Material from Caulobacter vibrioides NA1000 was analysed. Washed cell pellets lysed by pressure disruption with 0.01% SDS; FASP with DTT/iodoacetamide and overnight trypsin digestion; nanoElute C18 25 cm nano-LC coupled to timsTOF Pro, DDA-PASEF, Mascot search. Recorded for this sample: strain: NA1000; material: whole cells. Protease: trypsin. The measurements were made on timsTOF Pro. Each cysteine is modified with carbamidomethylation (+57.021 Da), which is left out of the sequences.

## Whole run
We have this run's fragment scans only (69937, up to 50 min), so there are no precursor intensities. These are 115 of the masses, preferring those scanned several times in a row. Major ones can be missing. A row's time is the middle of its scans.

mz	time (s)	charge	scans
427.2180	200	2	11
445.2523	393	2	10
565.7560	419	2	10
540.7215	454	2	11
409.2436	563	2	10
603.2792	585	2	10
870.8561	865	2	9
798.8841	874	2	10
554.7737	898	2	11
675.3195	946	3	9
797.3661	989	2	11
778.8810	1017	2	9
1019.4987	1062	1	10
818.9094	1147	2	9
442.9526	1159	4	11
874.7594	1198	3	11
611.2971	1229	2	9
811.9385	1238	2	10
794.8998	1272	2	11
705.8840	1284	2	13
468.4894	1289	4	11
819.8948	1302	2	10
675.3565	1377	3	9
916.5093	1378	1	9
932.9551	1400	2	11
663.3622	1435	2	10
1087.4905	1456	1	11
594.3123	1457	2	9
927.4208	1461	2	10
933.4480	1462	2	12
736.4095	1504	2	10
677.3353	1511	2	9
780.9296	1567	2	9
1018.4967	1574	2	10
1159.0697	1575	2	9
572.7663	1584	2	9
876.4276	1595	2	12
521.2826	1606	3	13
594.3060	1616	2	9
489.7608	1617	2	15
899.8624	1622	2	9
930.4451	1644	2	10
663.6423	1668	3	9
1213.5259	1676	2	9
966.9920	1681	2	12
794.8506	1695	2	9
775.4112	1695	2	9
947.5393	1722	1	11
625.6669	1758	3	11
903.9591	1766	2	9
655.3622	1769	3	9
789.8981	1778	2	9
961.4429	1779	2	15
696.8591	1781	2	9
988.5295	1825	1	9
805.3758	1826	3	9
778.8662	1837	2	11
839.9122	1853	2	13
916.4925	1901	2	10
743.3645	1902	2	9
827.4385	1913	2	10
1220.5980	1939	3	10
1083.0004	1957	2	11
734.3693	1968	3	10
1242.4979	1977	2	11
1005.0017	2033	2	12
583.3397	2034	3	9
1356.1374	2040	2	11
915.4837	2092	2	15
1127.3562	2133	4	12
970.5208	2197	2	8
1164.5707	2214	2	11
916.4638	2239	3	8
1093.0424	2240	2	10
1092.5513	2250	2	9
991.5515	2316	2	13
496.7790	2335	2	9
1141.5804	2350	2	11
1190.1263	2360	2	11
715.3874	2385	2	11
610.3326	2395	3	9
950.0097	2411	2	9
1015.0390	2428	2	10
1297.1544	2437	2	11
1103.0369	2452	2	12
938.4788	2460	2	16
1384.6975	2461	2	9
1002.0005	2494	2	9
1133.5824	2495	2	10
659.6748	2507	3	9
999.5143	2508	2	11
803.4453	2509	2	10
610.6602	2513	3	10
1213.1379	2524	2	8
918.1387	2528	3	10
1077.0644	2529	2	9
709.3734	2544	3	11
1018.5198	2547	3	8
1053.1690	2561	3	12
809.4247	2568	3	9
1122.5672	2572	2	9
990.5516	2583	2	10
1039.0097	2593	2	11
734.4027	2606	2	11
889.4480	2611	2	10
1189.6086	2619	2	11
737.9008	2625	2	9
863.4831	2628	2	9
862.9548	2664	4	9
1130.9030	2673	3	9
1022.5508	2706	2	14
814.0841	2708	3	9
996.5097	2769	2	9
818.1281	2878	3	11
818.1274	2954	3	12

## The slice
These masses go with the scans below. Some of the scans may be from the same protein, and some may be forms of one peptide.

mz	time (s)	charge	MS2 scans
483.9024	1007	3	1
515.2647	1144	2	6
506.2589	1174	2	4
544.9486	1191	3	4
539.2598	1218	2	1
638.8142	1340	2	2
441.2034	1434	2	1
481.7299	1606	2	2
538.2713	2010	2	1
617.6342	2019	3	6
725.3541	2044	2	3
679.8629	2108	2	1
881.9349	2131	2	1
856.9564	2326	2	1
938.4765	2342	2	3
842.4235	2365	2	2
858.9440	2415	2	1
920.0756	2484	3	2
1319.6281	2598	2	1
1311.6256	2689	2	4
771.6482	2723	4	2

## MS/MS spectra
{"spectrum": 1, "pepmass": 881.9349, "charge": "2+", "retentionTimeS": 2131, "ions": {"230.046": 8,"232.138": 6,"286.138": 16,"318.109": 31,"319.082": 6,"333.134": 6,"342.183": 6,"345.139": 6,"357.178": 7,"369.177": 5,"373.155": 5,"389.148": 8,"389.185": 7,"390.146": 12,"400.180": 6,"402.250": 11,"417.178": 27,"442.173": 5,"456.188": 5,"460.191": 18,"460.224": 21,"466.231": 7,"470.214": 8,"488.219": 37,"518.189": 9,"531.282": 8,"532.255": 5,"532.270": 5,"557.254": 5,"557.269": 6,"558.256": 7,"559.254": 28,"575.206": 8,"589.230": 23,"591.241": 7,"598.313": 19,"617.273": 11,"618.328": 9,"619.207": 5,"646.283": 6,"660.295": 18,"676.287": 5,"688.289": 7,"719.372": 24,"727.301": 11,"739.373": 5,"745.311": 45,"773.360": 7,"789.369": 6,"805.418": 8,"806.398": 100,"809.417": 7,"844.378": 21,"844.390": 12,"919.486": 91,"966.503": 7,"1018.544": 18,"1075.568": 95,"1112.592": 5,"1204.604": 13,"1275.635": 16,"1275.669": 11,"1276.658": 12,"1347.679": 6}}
Matches:
1) AVDMAAEGVISTSEAVGR (firm)
Fragment matches: 232.14 is y2; 402.25 is y4; 531.28 is y5; 618.33 is y6; 719.37 is y7; 806.40 is y8; 919.49 is y9; 1018.54 is y10; 1075.57 is y11; 1204.60 is y12; 1275.67 is y13; 739.37 is y15^2; 286.14 is b3; 417.18 is b4; 488.22 is b5; 559.25 is b6; 688.29 is b7; 745.31 is b8; 844.39 is b9; 789.37 is y8-NH3; 470.21 is b5-H2O; 727.30 is b8-H2O; 389.19 is a4; 460.22 is a5; 318.11 is internal-DMA; 357.18 is internal-AEGV; 389.15 is internal-DMAA

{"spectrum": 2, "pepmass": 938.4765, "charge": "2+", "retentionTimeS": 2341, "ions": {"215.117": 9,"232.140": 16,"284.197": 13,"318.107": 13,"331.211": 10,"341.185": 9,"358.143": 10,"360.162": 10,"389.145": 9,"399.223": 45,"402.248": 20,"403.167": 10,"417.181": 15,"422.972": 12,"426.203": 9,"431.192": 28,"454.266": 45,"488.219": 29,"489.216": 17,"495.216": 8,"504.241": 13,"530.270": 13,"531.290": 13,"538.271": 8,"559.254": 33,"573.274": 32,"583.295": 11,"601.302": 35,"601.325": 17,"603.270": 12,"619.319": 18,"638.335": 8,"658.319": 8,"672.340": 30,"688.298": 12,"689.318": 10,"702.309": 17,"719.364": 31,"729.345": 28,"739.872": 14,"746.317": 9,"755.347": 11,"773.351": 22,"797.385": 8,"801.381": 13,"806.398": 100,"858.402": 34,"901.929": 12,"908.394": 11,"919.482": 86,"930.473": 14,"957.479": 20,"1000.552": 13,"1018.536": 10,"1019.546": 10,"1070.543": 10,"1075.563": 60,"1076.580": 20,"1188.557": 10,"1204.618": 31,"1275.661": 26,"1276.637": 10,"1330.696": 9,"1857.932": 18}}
Compared with scan 1, the neutral mass is about 113.08 Da heavier. The peaks in common include scan 1's y5, y7, y8, y9, y10, y11, y12 and y13. Moved by the same mass: that scan's b3 to 399.22 (b4 here), b4 to 530.27 (b5 here), b5 to 601.30 (b6 here), b6 to 672.34 (b7 here), b7 to 801.38 (b8 here).
Matches:
1) IAVDMAAEGVISTSEAVGR (firm)
Fragment matches: 232.14 is y2; 331.21 is y3; 402.25 is y4; 531.29 is y5; 719.36 is y7; 806.40 is y8; 919.48 is y9; 1018.54 is y10; 1075.56 is y11; 1204.62 is y12; 1275.66 is y13; 638.34 is y13^2; 284.20 is b3; 399.22 is b4; 530.27 is b5; 601.30 is b6; 672.34 is b7; 801.38 is b8; 858.40 is b9; 957.48 is b10; 1070.54 is b11; 215.12 is y2-NH3; 1000.55 is y10-H2O; 583.30 is b6-H2O; 403.17 is internal-MAAE; 417.18 is internal-AVDM; 1019.55 is y10 13C

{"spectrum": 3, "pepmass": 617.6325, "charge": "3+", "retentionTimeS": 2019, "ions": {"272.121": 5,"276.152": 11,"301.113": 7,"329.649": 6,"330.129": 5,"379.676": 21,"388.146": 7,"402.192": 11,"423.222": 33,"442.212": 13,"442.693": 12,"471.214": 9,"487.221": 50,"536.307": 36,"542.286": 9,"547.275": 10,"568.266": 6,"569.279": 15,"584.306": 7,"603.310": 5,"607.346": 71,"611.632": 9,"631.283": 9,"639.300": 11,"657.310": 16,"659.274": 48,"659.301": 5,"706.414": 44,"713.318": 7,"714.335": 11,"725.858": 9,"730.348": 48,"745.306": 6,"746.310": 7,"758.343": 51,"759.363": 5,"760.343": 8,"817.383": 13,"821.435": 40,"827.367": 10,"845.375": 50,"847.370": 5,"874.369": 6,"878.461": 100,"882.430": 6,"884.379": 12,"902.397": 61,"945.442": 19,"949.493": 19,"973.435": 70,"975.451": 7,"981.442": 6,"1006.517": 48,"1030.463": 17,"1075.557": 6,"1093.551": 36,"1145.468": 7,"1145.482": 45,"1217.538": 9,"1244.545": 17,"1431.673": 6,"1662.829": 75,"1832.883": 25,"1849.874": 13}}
Matches:
1) GMGRPCVSGAGDVAIFEK (firm)
Fragment matches: 276.15 is y2; 423.22 is y3; 536.31 is y4; 607.35 is y5; 706.41 is y6; 821.44 is y7; 878.46 is y8; 949.49 is y9; 1006.52 is y10; 1093.55 is y11; 547.28 is y11^2; 1662.83 is y16; 402.19 is b4; 659.27 is b6; 758.34 is b7; 379.68 is b7^2; 845.38 is b8; 902.40 is b9; 973.44 is b10; 487.22 is b10^2; 1030.46 is b11; 1145.48 is b12; 1244.55 is b13; 827.37 is b8-H2O; 884.38 is b9-H2O; 442.69 is b9-H2O^2; 631.28 is a6; 730.35 is a7; 817.38 is a8; 945.44 is a10; 611.63 is precursor-H2O^3; 272.12 is internal-GDV; 301.11 is internal-GAGD; 471.21 is internal-GRPC

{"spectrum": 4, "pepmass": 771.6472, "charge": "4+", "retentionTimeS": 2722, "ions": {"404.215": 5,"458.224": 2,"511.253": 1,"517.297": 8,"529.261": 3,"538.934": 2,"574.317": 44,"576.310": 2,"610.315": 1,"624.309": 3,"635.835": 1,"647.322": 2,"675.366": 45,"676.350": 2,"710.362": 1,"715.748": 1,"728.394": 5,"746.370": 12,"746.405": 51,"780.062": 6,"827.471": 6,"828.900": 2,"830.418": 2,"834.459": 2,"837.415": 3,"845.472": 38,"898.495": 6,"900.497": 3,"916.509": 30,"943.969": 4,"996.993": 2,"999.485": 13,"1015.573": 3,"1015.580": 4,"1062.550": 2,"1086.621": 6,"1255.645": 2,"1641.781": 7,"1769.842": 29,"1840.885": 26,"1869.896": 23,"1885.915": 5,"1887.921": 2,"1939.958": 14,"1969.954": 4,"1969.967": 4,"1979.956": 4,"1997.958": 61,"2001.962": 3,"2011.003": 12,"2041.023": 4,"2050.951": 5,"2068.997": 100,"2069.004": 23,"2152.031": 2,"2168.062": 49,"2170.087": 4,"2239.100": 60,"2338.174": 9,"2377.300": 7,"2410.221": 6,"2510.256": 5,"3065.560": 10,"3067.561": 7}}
Matches:
1) LDPPLHEFLPHTEEDVQAVAVATGLDAAK (good)
Fragment matches: 404.22 is y4; 517.30 is y5; 574.32 is y6; 675.37 is y7; 746.41 is y8; 845.47 is y9; 916.51 is y10; 1015.58 is y11; 1086.62 is y12; 1062.55 is b9; 1869.90 is b16; 1997.96 is b17; 999.49 is b17^2; 2069.00 is b18; 2168.06 is b19; 2239.10 is b20; 2338.17 is b21; 780.06 is b21^3; 2510.26 is b23; 837.42 is b23^3; 728.39 is y8-H2O; 827.47 is y9-H2O; 898.50 is y10-H2O; 1979.96 is b17-H2O; 1969.97 is a17; 624.31 is internal-PLHEF

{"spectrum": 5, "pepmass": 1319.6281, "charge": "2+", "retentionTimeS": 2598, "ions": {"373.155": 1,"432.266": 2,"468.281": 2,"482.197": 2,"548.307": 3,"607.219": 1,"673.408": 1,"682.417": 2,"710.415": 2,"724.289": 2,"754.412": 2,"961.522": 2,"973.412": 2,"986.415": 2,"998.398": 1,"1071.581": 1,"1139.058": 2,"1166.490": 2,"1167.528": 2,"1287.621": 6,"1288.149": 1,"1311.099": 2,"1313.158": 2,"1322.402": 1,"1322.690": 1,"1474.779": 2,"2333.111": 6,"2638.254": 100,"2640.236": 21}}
Matches:
1) ASM(ox)PGM(ox)MDTVLNLGLNDETVEGLAK (tentative)
Fragment matches: 2333.11 is y22; 607.22 is b6; 1166.49 is b11; 1287.62 is precursor-CH4SO^2; 1311.10 is precursor-NH3^2; 2638.25 is precursor

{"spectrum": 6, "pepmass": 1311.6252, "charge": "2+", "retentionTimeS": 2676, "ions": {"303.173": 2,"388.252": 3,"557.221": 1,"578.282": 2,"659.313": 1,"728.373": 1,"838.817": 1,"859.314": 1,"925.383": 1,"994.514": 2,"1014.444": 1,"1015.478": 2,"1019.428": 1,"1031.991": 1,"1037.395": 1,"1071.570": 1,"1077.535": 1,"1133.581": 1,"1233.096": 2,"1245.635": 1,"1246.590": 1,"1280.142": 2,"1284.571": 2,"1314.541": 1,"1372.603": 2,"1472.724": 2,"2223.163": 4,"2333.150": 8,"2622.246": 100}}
Matches:
1) ASMPGMM(ox)DTVLNLGLNDETVEGLAK (tentative)
2) ASMPGM(ox)MDTVLNLGLNDETVEGLAK (speculative)
Positional isomers that this scan does not fully resolve.
Fragment matches (top candidate): 388.25 is y4; 1245.64 is y12; 2333.15 is y22; 1037.40 is b10; 728.37 is y14-NH3^2; 557.22 is b6-H2O; 2622.25 is precursor

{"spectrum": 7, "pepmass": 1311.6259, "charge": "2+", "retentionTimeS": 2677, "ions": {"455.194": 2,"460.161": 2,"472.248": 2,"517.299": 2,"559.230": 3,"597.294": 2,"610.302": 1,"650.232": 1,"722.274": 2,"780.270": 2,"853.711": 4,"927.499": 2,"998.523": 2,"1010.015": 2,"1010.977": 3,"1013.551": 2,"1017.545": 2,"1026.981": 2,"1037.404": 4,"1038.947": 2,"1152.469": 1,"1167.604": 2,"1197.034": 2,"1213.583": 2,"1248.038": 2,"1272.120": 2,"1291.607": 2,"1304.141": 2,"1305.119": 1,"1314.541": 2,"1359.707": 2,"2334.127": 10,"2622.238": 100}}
Matches:
1) ASM(ox)PGMMDTVLNLGLNDETVEGLAK (speculative)
2) ASMPGMM(ox)DTVLNLGLNDETVEGLAK (speculative)
3) ASMPGM(ox)MDTVLNLGLNDETVEGLAK (speculative)
Positional isomers that this scan does not fully resolve.
Fragment matches (top candidate): 517.30 is y5; 722.27 is b7; 1037.40 is b10; 2622.24 is precursor

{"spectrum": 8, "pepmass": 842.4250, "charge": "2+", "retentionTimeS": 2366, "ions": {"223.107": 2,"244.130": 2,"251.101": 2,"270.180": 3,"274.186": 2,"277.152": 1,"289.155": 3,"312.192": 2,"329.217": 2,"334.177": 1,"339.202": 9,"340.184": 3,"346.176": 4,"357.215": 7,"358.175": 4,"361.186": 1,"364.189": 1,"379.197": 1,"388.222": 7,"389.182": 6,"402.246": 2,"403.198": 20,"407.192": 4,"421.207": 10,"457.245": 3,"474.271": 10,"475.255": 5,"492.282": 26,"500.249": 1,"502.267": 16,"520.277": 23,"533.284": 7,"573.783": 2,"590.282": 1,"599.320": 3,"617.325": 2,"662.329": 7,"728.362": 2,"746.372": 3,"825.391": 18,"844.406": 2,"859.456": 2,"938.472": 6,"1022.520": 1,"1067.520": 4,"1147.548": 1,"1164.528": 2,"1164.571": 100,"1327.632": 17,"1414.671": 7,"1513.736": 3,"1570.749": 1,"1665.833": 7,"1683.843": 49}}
Matches:
1) LGVSYPEIYEMQVR (firm)
Fragment matches: 274.19 is y2; 402.25 is y3; 533.28 is y4; 662.33 is y5; 825.39 is y6; 938.47 is y7; 1067.52 is y8; 1164.57 is y9; 1327.63 is y10; 1414.67 is y11; 1513.74 is y12; 1570.75 is y13; 270.18 is b3; 357.22 is b4; 520.28 is b5; 617.33 is b6; 746.37 is b7; 859.46 is b8; 1022.52 is b9; 1147.55 is y9-NH3; 573.78 is y9-H2O^2; 339.20 is b4-H2O; 502.27 is b5-H2O; 599.32 is b6-H2O; 728.36 is b7-H2O; 329.22 is a4; 492.28 is a5; 1683.84 is precursor; 223.11 is internal-SY-CO; 244.13 is internal-GVS; 251.10 is internal-SY; 277.15 is internal-IY; 340.18 is internal-PEI; 407.19 is internal-GVSY

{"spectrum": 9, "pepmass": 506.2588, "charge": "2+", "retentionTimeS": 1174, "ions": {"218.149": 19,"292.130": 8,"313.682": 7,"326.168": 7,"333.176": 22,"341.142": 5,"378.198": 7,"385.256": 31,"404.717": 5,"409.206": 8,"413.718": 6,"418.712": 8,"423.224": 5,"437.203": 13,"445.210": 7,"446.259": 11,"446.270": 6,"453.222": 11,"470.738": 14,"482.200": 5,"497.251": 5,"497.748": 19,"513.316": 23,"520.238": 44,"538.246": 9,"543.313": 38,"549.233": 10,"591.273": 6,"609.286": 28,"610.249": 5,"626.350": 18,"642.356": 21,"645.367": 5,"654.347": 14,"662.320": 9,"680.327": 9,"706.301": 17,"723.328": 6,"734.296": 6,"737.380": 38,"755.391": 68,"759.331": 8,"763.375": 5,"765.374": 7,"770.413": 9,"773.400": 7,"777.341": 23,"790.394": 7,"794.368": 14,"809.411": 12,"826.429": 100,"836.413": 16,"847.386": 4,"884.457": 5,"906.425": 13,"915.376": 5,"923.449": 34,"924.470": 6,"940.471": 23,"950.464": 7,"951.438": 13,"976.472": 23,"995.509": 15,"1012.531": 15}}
Matches:
1) ANAET(-h2o)PLDAK (good)
Fragment matches: 218.15 is y2; 333.18 is y3; 446.26 is y4; 543.31 is y5; 626.35 is y6; 313.68 is y6^2; 755.39 is y7; 378.20 is y7^2; 826.43 is y8; 413.72 is y8^2; 940.47 is y9; 470.74 is y9^2; 794.37 is b8; 737.38 is y7-H2O; 404.72 is y8-H2O^2; 923.45 is y9-NH3; 549.23 is b6-NH3; 777.34 is b8-NH3; 847.39 is b9-H2O; 497.25 is precursor-H2O^2; 497.75 is precursor-NH3^2; 326.17 is internal-PLD; 409.21 is internal-T(-h2o)PLD; 423.22 is internal-ET(-h2o)PL

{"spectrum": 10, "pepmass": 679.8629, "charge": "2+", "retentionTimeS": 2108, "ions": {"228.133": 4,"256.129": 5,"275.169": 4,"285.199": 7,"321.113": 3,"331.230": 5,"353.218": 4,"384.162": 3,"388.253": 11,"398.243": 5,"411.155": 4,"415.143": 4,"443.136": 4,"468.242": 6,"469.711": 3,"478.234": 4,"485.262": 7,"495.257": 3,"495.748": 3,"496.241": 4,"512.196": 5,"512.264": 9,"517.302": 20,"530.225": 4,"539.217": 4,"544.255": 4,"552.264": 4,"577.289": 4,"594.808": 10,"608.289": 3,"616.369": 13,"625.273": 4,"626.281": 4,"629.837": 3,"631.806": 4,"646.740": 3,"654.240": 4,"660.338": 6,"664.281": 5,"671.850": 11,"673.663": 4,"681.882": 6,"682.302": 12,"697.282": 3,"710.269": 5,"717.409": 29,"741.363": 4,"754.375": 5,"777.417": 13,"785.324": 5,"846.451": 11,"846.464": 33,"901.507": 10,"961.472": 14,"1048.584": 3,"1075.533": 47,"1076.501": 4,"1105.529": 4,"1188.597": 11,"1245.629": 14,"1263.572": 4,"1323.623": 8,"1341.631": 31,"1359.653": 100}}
Matches:
1) LGLNDETVEGLAK (firm)
Fragment matches: 331.23 is y3; 388.25 is y4; 517.30 is y5; 616.37 is y6; 717.41 is y7; 846.45 is y8; 961.47 is y9; 1075.53 is y10; 1188.60 is y11; 594.81 is y11^2; 1245.63 is y12; 398.24 is b4; 495.26 is b5-H2O; 496.24 is b5-NH3; 625.27 is b6-NH3

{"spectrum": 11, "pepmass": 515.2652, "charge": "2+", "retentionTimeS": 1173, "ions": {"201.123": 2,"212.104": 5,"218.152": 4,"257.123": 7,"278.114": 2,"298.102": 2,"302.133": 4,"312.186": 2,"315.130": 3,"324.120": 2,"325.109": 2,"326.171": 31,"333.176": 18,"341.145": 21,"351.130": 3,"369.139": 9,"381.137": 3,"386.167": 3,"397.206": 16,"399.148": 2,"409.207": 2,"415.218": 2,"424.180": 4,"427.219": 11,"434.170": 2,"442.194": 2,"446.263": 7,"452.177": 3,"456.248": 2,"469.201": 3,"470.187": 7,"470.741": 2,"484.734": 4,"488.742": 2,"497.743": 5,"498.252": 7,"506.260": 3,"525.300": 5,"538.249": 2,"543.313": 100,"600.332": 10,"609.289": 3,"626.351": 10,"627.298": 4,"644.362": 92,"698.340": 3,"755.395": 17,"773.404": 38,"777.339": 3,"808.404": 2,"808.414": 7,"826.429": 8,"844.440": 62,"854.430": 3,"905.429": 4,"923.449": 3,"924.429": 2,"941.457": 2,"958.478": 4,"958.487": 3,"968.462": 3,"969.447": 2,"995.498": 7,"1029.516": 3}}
Relative to scan 9, the neutral mass is about 18.01 Da heavier. Recurring here: scan 9's y2, y3, y4 and y5. Moved by the same mass: scan 9's y6 to 644.36, y7 to 773.40, y8 to 844.44, y9 to 958.49.
Matches:
1) ANAETPLDAK (firm)
Fragment matches: 218.15 is y2; 333.18 is y3; 446.26 is y4; 543.31 is y5; 644.36 is y6; 773.40 is y7; 844.44 is y8; 958.49 is y9; 257.12 is b3; 386.17 is b4; 201.12 is y2-NH3; 525.30 is y5-H2O; 626.35 is y6-H2O; 755.40 is y7-H2O; 826.43 is y8-H2O; 941.46 is y9-NH3; 470.74 is y9-H2O^2; 369.14 is b4-NH3; 469.20 is b5-H2O; 470.19 is b5-NH3; 506.26 is precursor-H2O^2; 1029.52 is precursor; 302.13 is internal-AET; 315.13 is internal-NAE; 326.17 is internal-PLD; 397.21 is internal-PLDA; 427.22 is internal-TPLD

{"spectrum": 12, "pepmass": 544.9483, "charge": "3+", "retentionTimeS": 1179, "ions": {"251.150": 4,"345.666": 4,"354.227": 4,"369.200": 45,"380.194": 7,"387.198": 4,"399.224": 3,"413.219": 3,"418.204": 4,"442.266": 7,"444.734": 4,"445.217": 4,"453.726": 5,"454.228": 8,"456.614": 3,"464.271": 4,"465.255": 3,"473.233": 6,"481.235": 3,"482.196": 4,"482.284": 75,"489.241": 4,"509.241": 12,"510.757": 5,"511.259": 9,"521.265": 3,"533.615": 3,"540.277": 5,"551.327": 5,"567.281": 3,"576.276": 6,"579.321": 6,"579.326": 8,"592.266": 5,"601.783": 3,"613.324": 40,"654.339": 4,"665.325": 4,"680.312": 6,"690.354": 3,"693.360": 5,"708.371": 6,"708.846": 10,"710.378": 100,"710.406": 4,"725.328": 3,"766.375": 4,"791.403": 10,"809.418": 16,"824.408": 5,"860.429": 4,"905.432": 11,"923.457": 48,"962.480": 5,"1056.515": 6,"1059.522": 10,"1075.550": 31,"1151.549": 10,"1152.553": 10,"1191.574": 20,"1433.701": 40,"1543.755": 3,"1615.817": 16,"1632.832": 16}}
Matches:
1) AKELHETNPMLGHR (firm)
Fragment matches: 369.20 is y3; 482.28 is y4; 613.32 is y5; 710.38 is y6; 1191.57 is y10; 1433.70 is y12; 442.27 is b4; 579.33 is b5; 708.37 is b6; 809.42 is b7; 923.46 is b8; 510.76 is b9^2; 1151.55 is b10; 576.28 is b10^2; 464.27 is y4-H2O; 465.26 is y4-NH3; 693.36 is y6-NH3; 454.23 is y8-H2O^2; 708.85 is y12-NH3^2; 690.35 is b6-H2O; 791.40 is b7-H2O; 453.73 is b8-NH3^2; 567.28 is b10-H2O^2; 551.33 is a5; 1632.83 is precursor; 251.15 is internal-LH; 380.19 is internal-ELH; 1152.55 is b10 13C

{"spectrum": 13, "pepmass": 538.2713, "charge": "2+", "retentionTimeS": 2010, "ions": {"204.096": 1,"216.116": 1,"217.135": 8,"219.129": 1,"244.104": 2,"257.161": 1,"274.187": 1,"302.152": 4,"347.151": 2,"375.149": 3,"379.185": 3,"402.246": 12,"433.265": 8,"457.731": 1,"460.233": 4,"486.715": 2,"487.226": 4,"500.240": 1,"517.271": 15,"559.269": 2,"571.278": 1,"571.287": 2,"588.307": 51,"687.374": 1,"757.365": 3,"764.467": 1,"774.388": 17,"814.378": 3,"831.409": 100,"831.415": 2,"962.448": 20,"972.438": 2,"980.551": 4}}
Matches:
1) LMGWADQVR (firm)
Fragment matches: 274.19 is y2; 402.25 is y3; 517.27 is y4; 588.31 is y5; 774.39 is y6; 831.41 is y7; 962.45 is y8; 302.15 is b3; 559.27 is b5; 257.16 is y2-NH3; 571.29 is y5-NH3; 757.37 is y6-NH3; 379.19 is y6-NH3^2; 814.38 is y7-NH3; 217.14 is a2; 375.15 is internal-MGW

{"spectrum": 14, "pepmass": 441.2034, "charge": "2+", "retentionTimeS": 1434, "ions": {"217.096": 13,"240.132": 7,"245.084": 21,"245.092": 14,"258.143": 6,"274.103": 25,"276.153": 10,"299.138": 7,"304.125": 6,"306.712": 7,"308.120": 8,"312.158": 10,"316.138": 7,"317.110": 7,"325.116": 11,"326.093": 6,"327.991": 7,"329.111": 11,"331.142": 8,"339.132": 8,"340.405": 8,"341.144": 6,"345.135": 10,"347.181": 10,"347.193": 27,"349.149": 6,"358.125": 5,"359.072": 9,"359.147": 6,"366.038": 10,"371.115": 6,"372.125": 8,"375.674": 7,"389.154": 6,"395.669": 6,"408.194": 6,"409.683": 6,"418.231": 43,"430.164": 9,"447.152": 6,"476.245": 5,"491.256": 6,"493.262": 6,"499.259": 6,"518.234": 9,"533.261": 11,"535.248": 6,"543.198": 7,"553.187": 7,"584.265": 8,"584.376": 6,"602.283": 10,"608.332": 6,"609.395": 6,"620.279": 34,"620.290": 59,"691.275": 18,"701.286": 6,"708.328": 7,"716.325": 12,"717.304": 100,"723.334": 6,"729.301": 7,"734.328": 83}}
Matches:
1) FNSDAAEK (firm)
Fragment matches: 276.15 is y2; 347.19 is y3; 418.23 is y4; 533.26 is y5; 620.29 is y6; 734.33 is y7; 349.15 is b3; 258.14 is y2-H2O; 602.28 is y6-H2O; 716.33 is y7-H2O; 717.30 is y7-NH3; 245.09 is b2-NH3; 331.14 is b3-H2O; 447.15 is b4-NH3; 274.10 is internal-SDA; 317.11 is internal-NSD

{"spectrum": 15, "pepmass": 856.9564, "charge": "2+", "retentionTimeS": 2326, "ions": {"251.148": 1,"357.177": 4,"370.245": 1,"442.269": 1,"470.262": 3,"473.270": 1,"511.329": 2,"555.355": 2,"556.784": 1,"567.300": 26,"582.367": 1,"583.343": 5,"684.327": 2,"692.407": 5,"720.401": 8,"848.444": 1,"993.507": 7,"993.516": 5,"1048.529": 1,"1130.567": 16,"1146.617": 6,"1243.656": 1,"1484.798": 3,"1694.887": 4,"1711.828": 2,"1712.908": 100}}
Matches:
1) LDQLLHPTIDPSAHR (firm)
Fragment matches: 567.30 is y5; 993.51 is y9; 1130.57 is y10; 1484.80 is y13; 357.18 is b3; 470.26 is b4; 583.34 is b5; 720.40 is b6; 1146.62 is b10; 1243.66 is b11; 556.78 is y10-H2O^2; 442.27 is a4; 692.41 is a6; 848.44 is precursor-NH3^2; 1712.91 is precursor

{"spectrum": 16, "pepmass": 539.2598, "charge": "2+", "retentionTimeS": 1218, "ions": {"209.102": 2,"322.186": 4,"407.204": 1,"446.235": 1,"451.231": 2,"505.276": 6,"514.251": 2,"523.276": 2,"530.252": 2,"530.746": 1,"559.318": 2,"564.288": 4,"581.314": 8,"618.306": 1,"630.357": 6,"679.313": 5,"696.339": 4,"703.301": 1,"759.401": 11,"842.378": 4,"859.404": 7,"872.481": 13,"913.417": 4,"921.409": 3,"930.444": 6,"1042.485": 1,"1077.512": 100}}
Matches:
1) FAYDSYRR (firm)
Fragment matches: 581.31 is y4; 696.34 is y5; 859.40 is y6; 930.44 is y7; 564.29 is y4-NH3; 679.31 is y5-NH3; 842.38 is y6-NH3; 913.42 is y7-NH3; 530.25 is precursor-H2O^2; 530.75 is precursor-NH3^2; 1077.51 is precursor; 407.20 is internal-SYR

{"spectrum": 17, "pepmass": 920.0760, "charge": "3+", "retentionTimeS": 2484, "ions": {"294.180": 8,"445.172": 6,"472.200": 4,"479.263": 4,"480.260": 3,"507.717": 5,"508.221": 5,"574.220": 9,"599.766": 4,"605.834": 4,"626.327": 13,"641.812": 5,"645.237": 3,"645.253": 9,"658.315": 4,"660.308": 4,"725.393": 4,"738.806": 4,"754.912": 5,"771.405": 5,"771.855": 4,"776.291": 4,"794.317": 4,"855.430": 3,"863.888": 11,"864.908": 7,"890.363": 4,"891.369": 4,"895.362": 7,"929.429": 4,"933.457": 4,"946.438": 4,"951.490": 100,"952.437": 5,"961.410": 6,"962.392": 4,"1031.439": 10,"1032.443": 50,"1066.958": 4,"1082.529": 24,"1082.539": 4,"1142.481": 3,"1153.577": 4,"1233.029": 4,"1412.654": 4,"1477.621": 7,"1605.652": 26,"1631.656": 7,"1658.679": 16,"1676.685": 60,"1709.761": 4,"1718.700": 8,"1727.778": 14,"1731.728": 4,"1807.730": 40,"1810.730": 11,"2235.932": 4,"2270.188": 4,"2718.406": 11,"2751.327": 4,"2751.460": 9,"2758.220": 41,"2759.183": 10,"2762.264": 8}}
Matches:
1) AAREEMGDTAPSMEEAMPEVFGQFK (good)
Fragment matches: 294.18 is y2; 479.26 is y4; 626.33 is y5; 725.39 is y6; 951.49 is y8; 1082.53 is y9; 1153.58 is y10; 641.81 is y11^2; 771.86 is y13^2; 863.89 is y15^2; 961.41 is b9; 1032.44 is b10; 738.81 is b14^2; 1605.65 is b15; 1676.69 is b16; 1807.73 is b17; 1066.96 is b20^2; 1233.03 is b23^2; 1709.76 is y15-NH3; 472.20 is b9-H2O^2; 507.72 is b10-H2O^2; 508.22 is b10-NH3^2; 599.77 is b12-H2O^2; 794.32 is b15-H2O^2; 1658.68 is b16-H2O; 895.36 is b17-H2O^2; 2758.22 is precursor; 445.17 is internal-PSME; 574.22 is internal-PSMEE; 645.25 is internal-PSMEEA; 658.32 is internal-PEVFGQ

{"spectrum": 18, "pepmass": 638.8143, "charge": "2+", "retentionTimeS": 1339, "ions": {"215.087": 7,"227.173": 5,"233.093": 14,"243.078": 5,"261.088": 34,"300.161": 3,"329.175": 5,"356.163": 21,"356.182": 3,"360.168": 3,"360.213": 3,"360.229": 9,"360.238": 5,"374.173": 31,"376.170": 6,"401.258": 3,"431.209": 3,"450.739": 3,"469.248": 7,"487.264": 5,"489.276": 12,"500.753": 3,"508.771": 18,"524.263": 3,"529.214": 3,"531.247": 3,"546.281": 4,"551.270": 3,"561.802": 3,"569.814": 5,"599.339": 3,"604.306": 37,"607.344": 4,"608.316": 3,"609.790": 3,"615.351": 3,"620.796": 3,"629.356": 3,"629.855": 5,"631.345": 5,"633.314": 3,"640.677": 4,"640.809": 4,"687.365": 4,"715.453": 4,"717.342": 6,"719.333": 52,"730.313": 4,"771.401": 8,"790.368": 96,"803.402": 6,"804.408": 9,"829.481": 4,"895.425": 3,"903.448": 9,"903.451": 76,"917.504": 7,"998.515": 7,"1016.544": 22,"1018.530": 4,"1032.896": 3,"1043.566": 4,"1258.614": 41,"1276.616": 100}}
Matches:
1) EMILADDEKGR (firm)
Fragment matches: 360.24 is y3; 489.28 is y4; 604.31 is y5; 719.33 is y6; 360.17 is y6^2; 790.37 is y7; 903.45 is y8; 1016.54 is y9; 508.77 is y9^2; 261.09 is b2; 374.17 is b3; 487.26 is b4; 998.52 is y9-H2O; 243.08 is b2-H2O; 356.16 is b3-H2O; 469.25 is b4-H2O; 233.09 is a2; 1276.62 is precursor; 227.17 is internal-IL

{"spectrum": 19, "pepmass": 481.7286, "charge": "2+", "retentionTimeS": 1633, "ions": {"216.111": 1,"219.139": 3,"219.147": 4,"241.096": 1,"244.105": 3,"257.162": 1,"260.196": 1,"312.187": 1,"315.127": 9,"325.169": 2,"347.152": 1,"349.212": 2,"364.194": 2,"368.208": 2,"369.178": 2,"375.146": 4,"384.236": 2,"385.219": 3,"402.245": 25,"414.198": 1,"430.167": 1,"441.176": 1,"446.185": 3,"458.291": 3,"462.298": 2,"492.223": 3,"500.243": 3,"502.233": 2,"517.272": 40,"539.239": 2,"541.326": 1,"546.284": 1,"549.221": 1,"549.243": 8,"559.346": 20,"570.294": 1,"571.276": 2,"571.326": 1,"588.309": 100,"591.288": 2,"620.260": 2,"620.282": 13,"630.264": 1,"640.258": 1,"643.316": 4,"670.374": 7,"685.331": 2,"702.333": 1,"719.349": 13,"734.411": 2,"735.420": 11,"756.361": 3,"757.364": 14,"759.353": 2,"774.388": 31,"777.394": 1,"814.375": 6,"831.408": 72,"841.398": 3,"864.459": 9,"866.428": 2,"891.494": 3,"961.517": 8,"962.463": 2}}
Compared with scan 13, the neutral mass is about 113.09 Da lighter. Shared peaks include that scan's y3, y4, y5, y6 and y7. Shifted by that mass: that scan's b5 to 446.19 (b4 here).
Matches:
1) MGWADQVR (firm)
Fragment matches: 402.25 is y3; 517.27 is y4; 588.31 is y5; 774.39 is y6; 831.41 is y7; 375.15 is b3; 446.19 is b4; 257.16 is y2-NH3; 384.24 is y3-H2O; 385.22 is y3-NH3; 500.24 is y4-NH3; 570.29 is y5-H2O; 757.36 is y6-NH3; 814.38 is y7-NH3; 347.15 is a3; 315.13 is internal-ADQ; 414.20 is internal-ADQV

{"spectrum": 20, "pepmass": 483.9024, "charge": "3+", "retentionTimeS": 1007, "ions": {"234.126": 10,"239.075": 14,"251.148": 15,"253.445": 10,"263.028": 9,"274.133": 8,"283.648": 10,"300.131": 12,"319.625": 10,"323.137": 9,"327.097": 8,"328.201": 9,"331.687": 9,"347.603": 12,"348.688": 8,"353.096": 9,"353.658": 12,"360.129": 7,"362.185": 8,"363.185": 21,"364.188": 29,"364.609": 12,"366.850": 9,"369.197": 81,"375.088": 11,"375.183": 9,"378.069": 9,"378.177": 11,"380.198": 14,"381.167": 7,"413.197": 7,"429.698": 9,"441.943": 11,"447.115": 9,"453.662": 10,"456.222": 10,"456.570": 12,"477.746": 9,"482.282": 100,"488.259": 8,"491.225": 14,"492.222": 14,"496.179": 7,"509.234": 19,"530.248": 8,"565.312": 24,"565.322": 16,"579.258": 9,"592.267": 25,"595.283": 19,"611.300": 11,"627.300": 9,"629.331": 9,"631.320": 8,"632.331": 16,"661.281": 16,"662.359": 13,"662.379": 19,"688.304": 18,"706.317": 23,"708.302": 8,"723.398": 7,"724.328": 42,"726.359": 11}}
Matches:
1) ELHETNPM(ox)LGHR (firm)
Fragment matches: 369.20 is y3; 482.28 is y4; 629.33 is y5; 726.36 is y6; 380.20 is b3; 509.23 is b4; 724.33 is b6; 565.32 is y5-CH4SO; 595.28 is y10-H2O^2; 362.19 is b3-H2O; 491.23 is b4-H2O; 592.27 is b5-H2O; 706.32 is b6-H2O; 353.66 is b6-H2O^2

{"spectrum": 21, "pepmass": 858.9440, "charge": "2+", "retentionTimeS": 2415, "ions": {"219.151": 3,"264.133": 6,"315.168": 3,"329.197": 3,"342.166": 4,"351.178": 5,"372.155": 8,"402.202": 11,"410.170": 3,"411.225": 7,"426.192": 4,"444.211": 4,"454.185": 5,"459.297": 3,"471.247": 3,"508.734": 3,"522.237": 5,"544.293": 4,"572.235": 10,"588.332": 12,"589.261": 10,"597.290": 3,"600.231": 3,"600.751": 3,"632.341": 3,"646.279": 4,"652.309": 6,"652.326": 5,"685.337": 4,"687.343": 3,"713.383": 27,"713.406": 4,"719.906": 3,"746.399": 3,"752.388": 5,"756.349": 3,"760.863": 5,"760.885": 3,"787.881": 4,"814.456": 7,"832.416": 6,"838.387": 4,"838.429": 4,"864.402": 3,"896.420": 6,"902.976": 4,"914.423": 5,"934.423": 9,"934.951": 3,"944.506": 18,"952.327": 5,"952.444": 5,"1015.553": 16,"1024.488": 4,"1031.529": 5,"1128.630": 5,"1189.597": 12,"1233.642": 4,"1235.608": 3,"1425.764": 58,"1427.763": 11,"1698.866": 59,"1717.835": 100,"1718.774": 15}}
Matches:
1) QYPAELAEQVQ(deam)AGLAK (good)
Fragment matches: 459.30 is y5; 588.33 is y6; 944.51 is y9; 1015.55 is y10; 1128.63 is y11; 1425.76 is y14; 713.38 is y14^2; 589.26 is b5; 372.16 is b3-NH3; 572.24 is b5-NH3; 756.35 is b7-NH3; 264.13 is a2; 411.23 is internal-PAEL

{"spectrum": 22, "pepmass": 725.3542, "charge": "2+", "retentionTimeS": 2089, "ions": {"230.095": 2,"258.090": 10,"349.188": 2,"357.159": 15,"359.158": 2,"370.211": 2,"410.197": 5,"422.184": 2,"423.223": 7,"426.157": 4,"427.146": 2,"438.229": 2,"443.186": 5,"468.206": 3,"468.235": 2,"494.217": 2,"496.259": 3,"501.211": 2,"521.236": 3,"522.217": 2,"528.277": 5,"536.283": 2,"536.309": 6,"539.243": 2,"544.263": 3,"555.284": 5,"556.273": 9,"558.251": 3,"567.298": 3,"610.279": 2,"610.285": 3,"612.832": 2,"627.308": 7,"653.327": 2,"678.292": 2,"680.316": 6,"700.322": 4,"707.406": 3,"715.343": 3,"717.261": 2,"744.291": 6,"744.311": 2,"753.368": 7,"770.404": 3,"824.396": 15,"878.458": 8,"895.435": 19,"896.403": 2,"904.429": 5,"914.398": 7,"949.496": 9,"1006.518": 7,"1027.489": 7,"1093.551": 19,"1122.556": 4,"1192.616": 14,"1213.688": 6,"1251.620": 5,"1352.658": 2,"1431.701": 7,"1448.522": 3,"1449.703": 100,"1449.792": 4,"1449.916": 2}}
Relative to scan 3, the neutral mass is about 401.18 Da lighter. Recurring here: scan 3's y3, y4, y8, y9, y10 and y11. Moved by the same mass: scan 3's b6 to 258.09 (b2 here), b7 to 357.16 (b3 here), b9 to 501.21 (b5 here), b12 to 744.29 (b8 here).
Matches:
1) PCVSGAGDVAIFEK (firm)
Fragment matches: 423.22 is y3; 536.31 is y4; 878.46 is y8; 949.50 is y9; 1006.52 is y10; 1093.55 is y11; 1192.62 is y12; 1352.66 is y13; 258.09 is b2; 357.16 is b3; 501.21 is b5; 744.29 is b8; 914.40 is b10; 1027.49 is b11; 230.10 is a2; 1449.70 is precursor

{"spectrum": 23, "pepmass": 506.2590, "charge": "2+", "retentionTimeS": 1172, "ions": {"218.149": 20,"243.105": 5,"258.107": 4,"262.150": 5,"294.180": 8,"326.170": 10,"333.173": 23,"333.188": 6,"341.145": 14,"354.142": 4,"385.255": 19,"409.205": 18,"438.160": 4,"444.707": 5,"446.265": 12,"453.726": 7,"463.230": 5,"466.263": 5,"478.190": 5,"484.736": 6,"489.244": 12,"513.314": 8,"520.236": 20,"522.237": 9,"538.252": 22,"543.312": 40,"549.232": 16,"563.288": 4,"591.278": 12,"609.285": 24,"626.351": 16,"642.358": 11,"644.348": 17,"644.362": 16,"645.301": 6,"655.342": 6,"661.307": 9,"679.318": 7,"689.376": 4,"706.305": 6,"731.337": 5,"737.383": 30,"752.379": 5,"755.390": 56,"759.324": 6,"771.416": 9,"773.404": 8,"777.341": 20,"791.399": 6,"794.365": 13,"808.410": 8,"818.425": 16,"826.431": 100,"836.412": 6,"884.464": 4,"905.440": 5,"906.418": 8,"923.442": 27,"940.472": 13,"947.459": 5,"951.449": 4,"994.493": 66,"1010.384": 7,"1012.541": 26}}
The same neutral mass and time as scan 9, whose y2, y3, y4, y5, y6, y7, y8 and y9 are here too. So this is probably the same peptide, although on its own this scan gives no match.
Matches: no reliable match

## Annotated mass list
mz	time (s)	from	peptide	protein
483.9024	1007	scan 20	ELHETNPM(ox)LGHR	Pyruvate, phosphate dikinase (A0A0H3C7L8)
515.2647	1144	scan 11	ANAETPLDAK	Pyruvate, phosphate dikinase (A0A0H3C7L8)
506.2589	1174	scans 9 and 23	ANAET(-h2o)PLDAK	Pyruvate, phosphate dikinase (A0A0H3C7L8)
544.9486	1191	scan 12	AKELHETNPMLGHR	Pyruvate, phosphate dikinase (A0A0H3C7L8)
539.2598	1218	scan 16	FAYDSYRR	Pyruvate, phosphate dikinase (A0A0H3C7L8)
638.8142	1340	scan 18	EMILADDEKGR	Pyruvate, phosphate dikinase (A0A0H3C7L8)
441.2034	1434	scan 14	FNSDAAEK	Pyruvate, phosphate dikinase (A0A0H3C7L8)
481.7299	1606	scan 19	MGWADQVR	Pyruvate, phosphate dikinase (A0A0H3C7L8)
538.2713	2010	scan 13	LMGWADQVR	Pyruvate, phosphate dikinase (A0A0H3C7L8)
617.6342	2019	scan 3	GMGRPCVSGAGDVAIFEK	Pyruvate, phosphate dikinase (A0A0H3C7L8)
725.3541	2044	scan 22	PCVSGAGDVAIFEK	Pyruvate, phosphate dikinase (A0A0H3C7L8)
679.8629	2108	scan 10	LGLNDETVEGLAK	Pyruvate, phosphate dikinase (A0A0H3C7L8)
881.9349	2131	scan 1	AVDMAAEGVISTSEAVGR	Pyruvate, phosphate dikinase (A0A0H3C7L8)
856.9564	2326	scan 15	LDQLLHPTIDPSAHR	Pyruvate, phosphate dikinase (A0A0H3C7L8)
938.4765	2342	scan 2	IAVDMAAEGVISTSEAVGR	Pyruvate, phosphate dikinase (A0A0H3C7L8)
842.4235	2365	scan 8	LGVSYPEIYEMQVR	Pyruvate, phosphate dikinase (A0A0H3C7L8)
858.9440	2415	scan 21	QYPAELAEQVQ(deam)AGLAK	Pyruvate, phosphate dikinase (A0A0H3C7L8)
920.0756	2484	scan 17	AAREEMGDTAPSMEEAMPEVFGQFK	Pyruvate, phosphate dikinase (A0A0H3C7L8)
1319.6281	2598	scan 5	ASM(ox)PGM(ox)MDTVLNLGLNDETVEGLAK (uncertain)	Pyruvate, phosphate dikinase (A0A0H3C7L8), if the peptide is right
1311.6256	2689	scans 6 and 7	ASMPGMM(ox)DTVLNLGLNDETVEGLAK (uncertain)	Pyruvate, phosphate dikinase (A0A0H3C7L8), if the peptide is right
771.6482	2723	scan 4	LDPPLHEFLPHTEEDVQAVAVATGLDAAK	Pyruvate, phosphate dikinase (A0A0H3C7L8)

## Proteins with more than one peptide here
- Scans 1, 2, 3, 4, 8, 9, 10, 11, 12, 13, 14, 15, 16, 17, 18, 19, 20, 21 and 22: 18 peptides of Pyruvate, phosphate dikinase (CCNA_01538, A0A0H3C7L8). These scans cover residues 67-82, 120-132, 139-146, 304-328, 371-389, 395-409, 429-436, 482-499, 544-552, 558-567, 597-607, 639-667, 672-685 and 689-702 of its 896 residues. Scans 5, 6 and 7 may belong here too.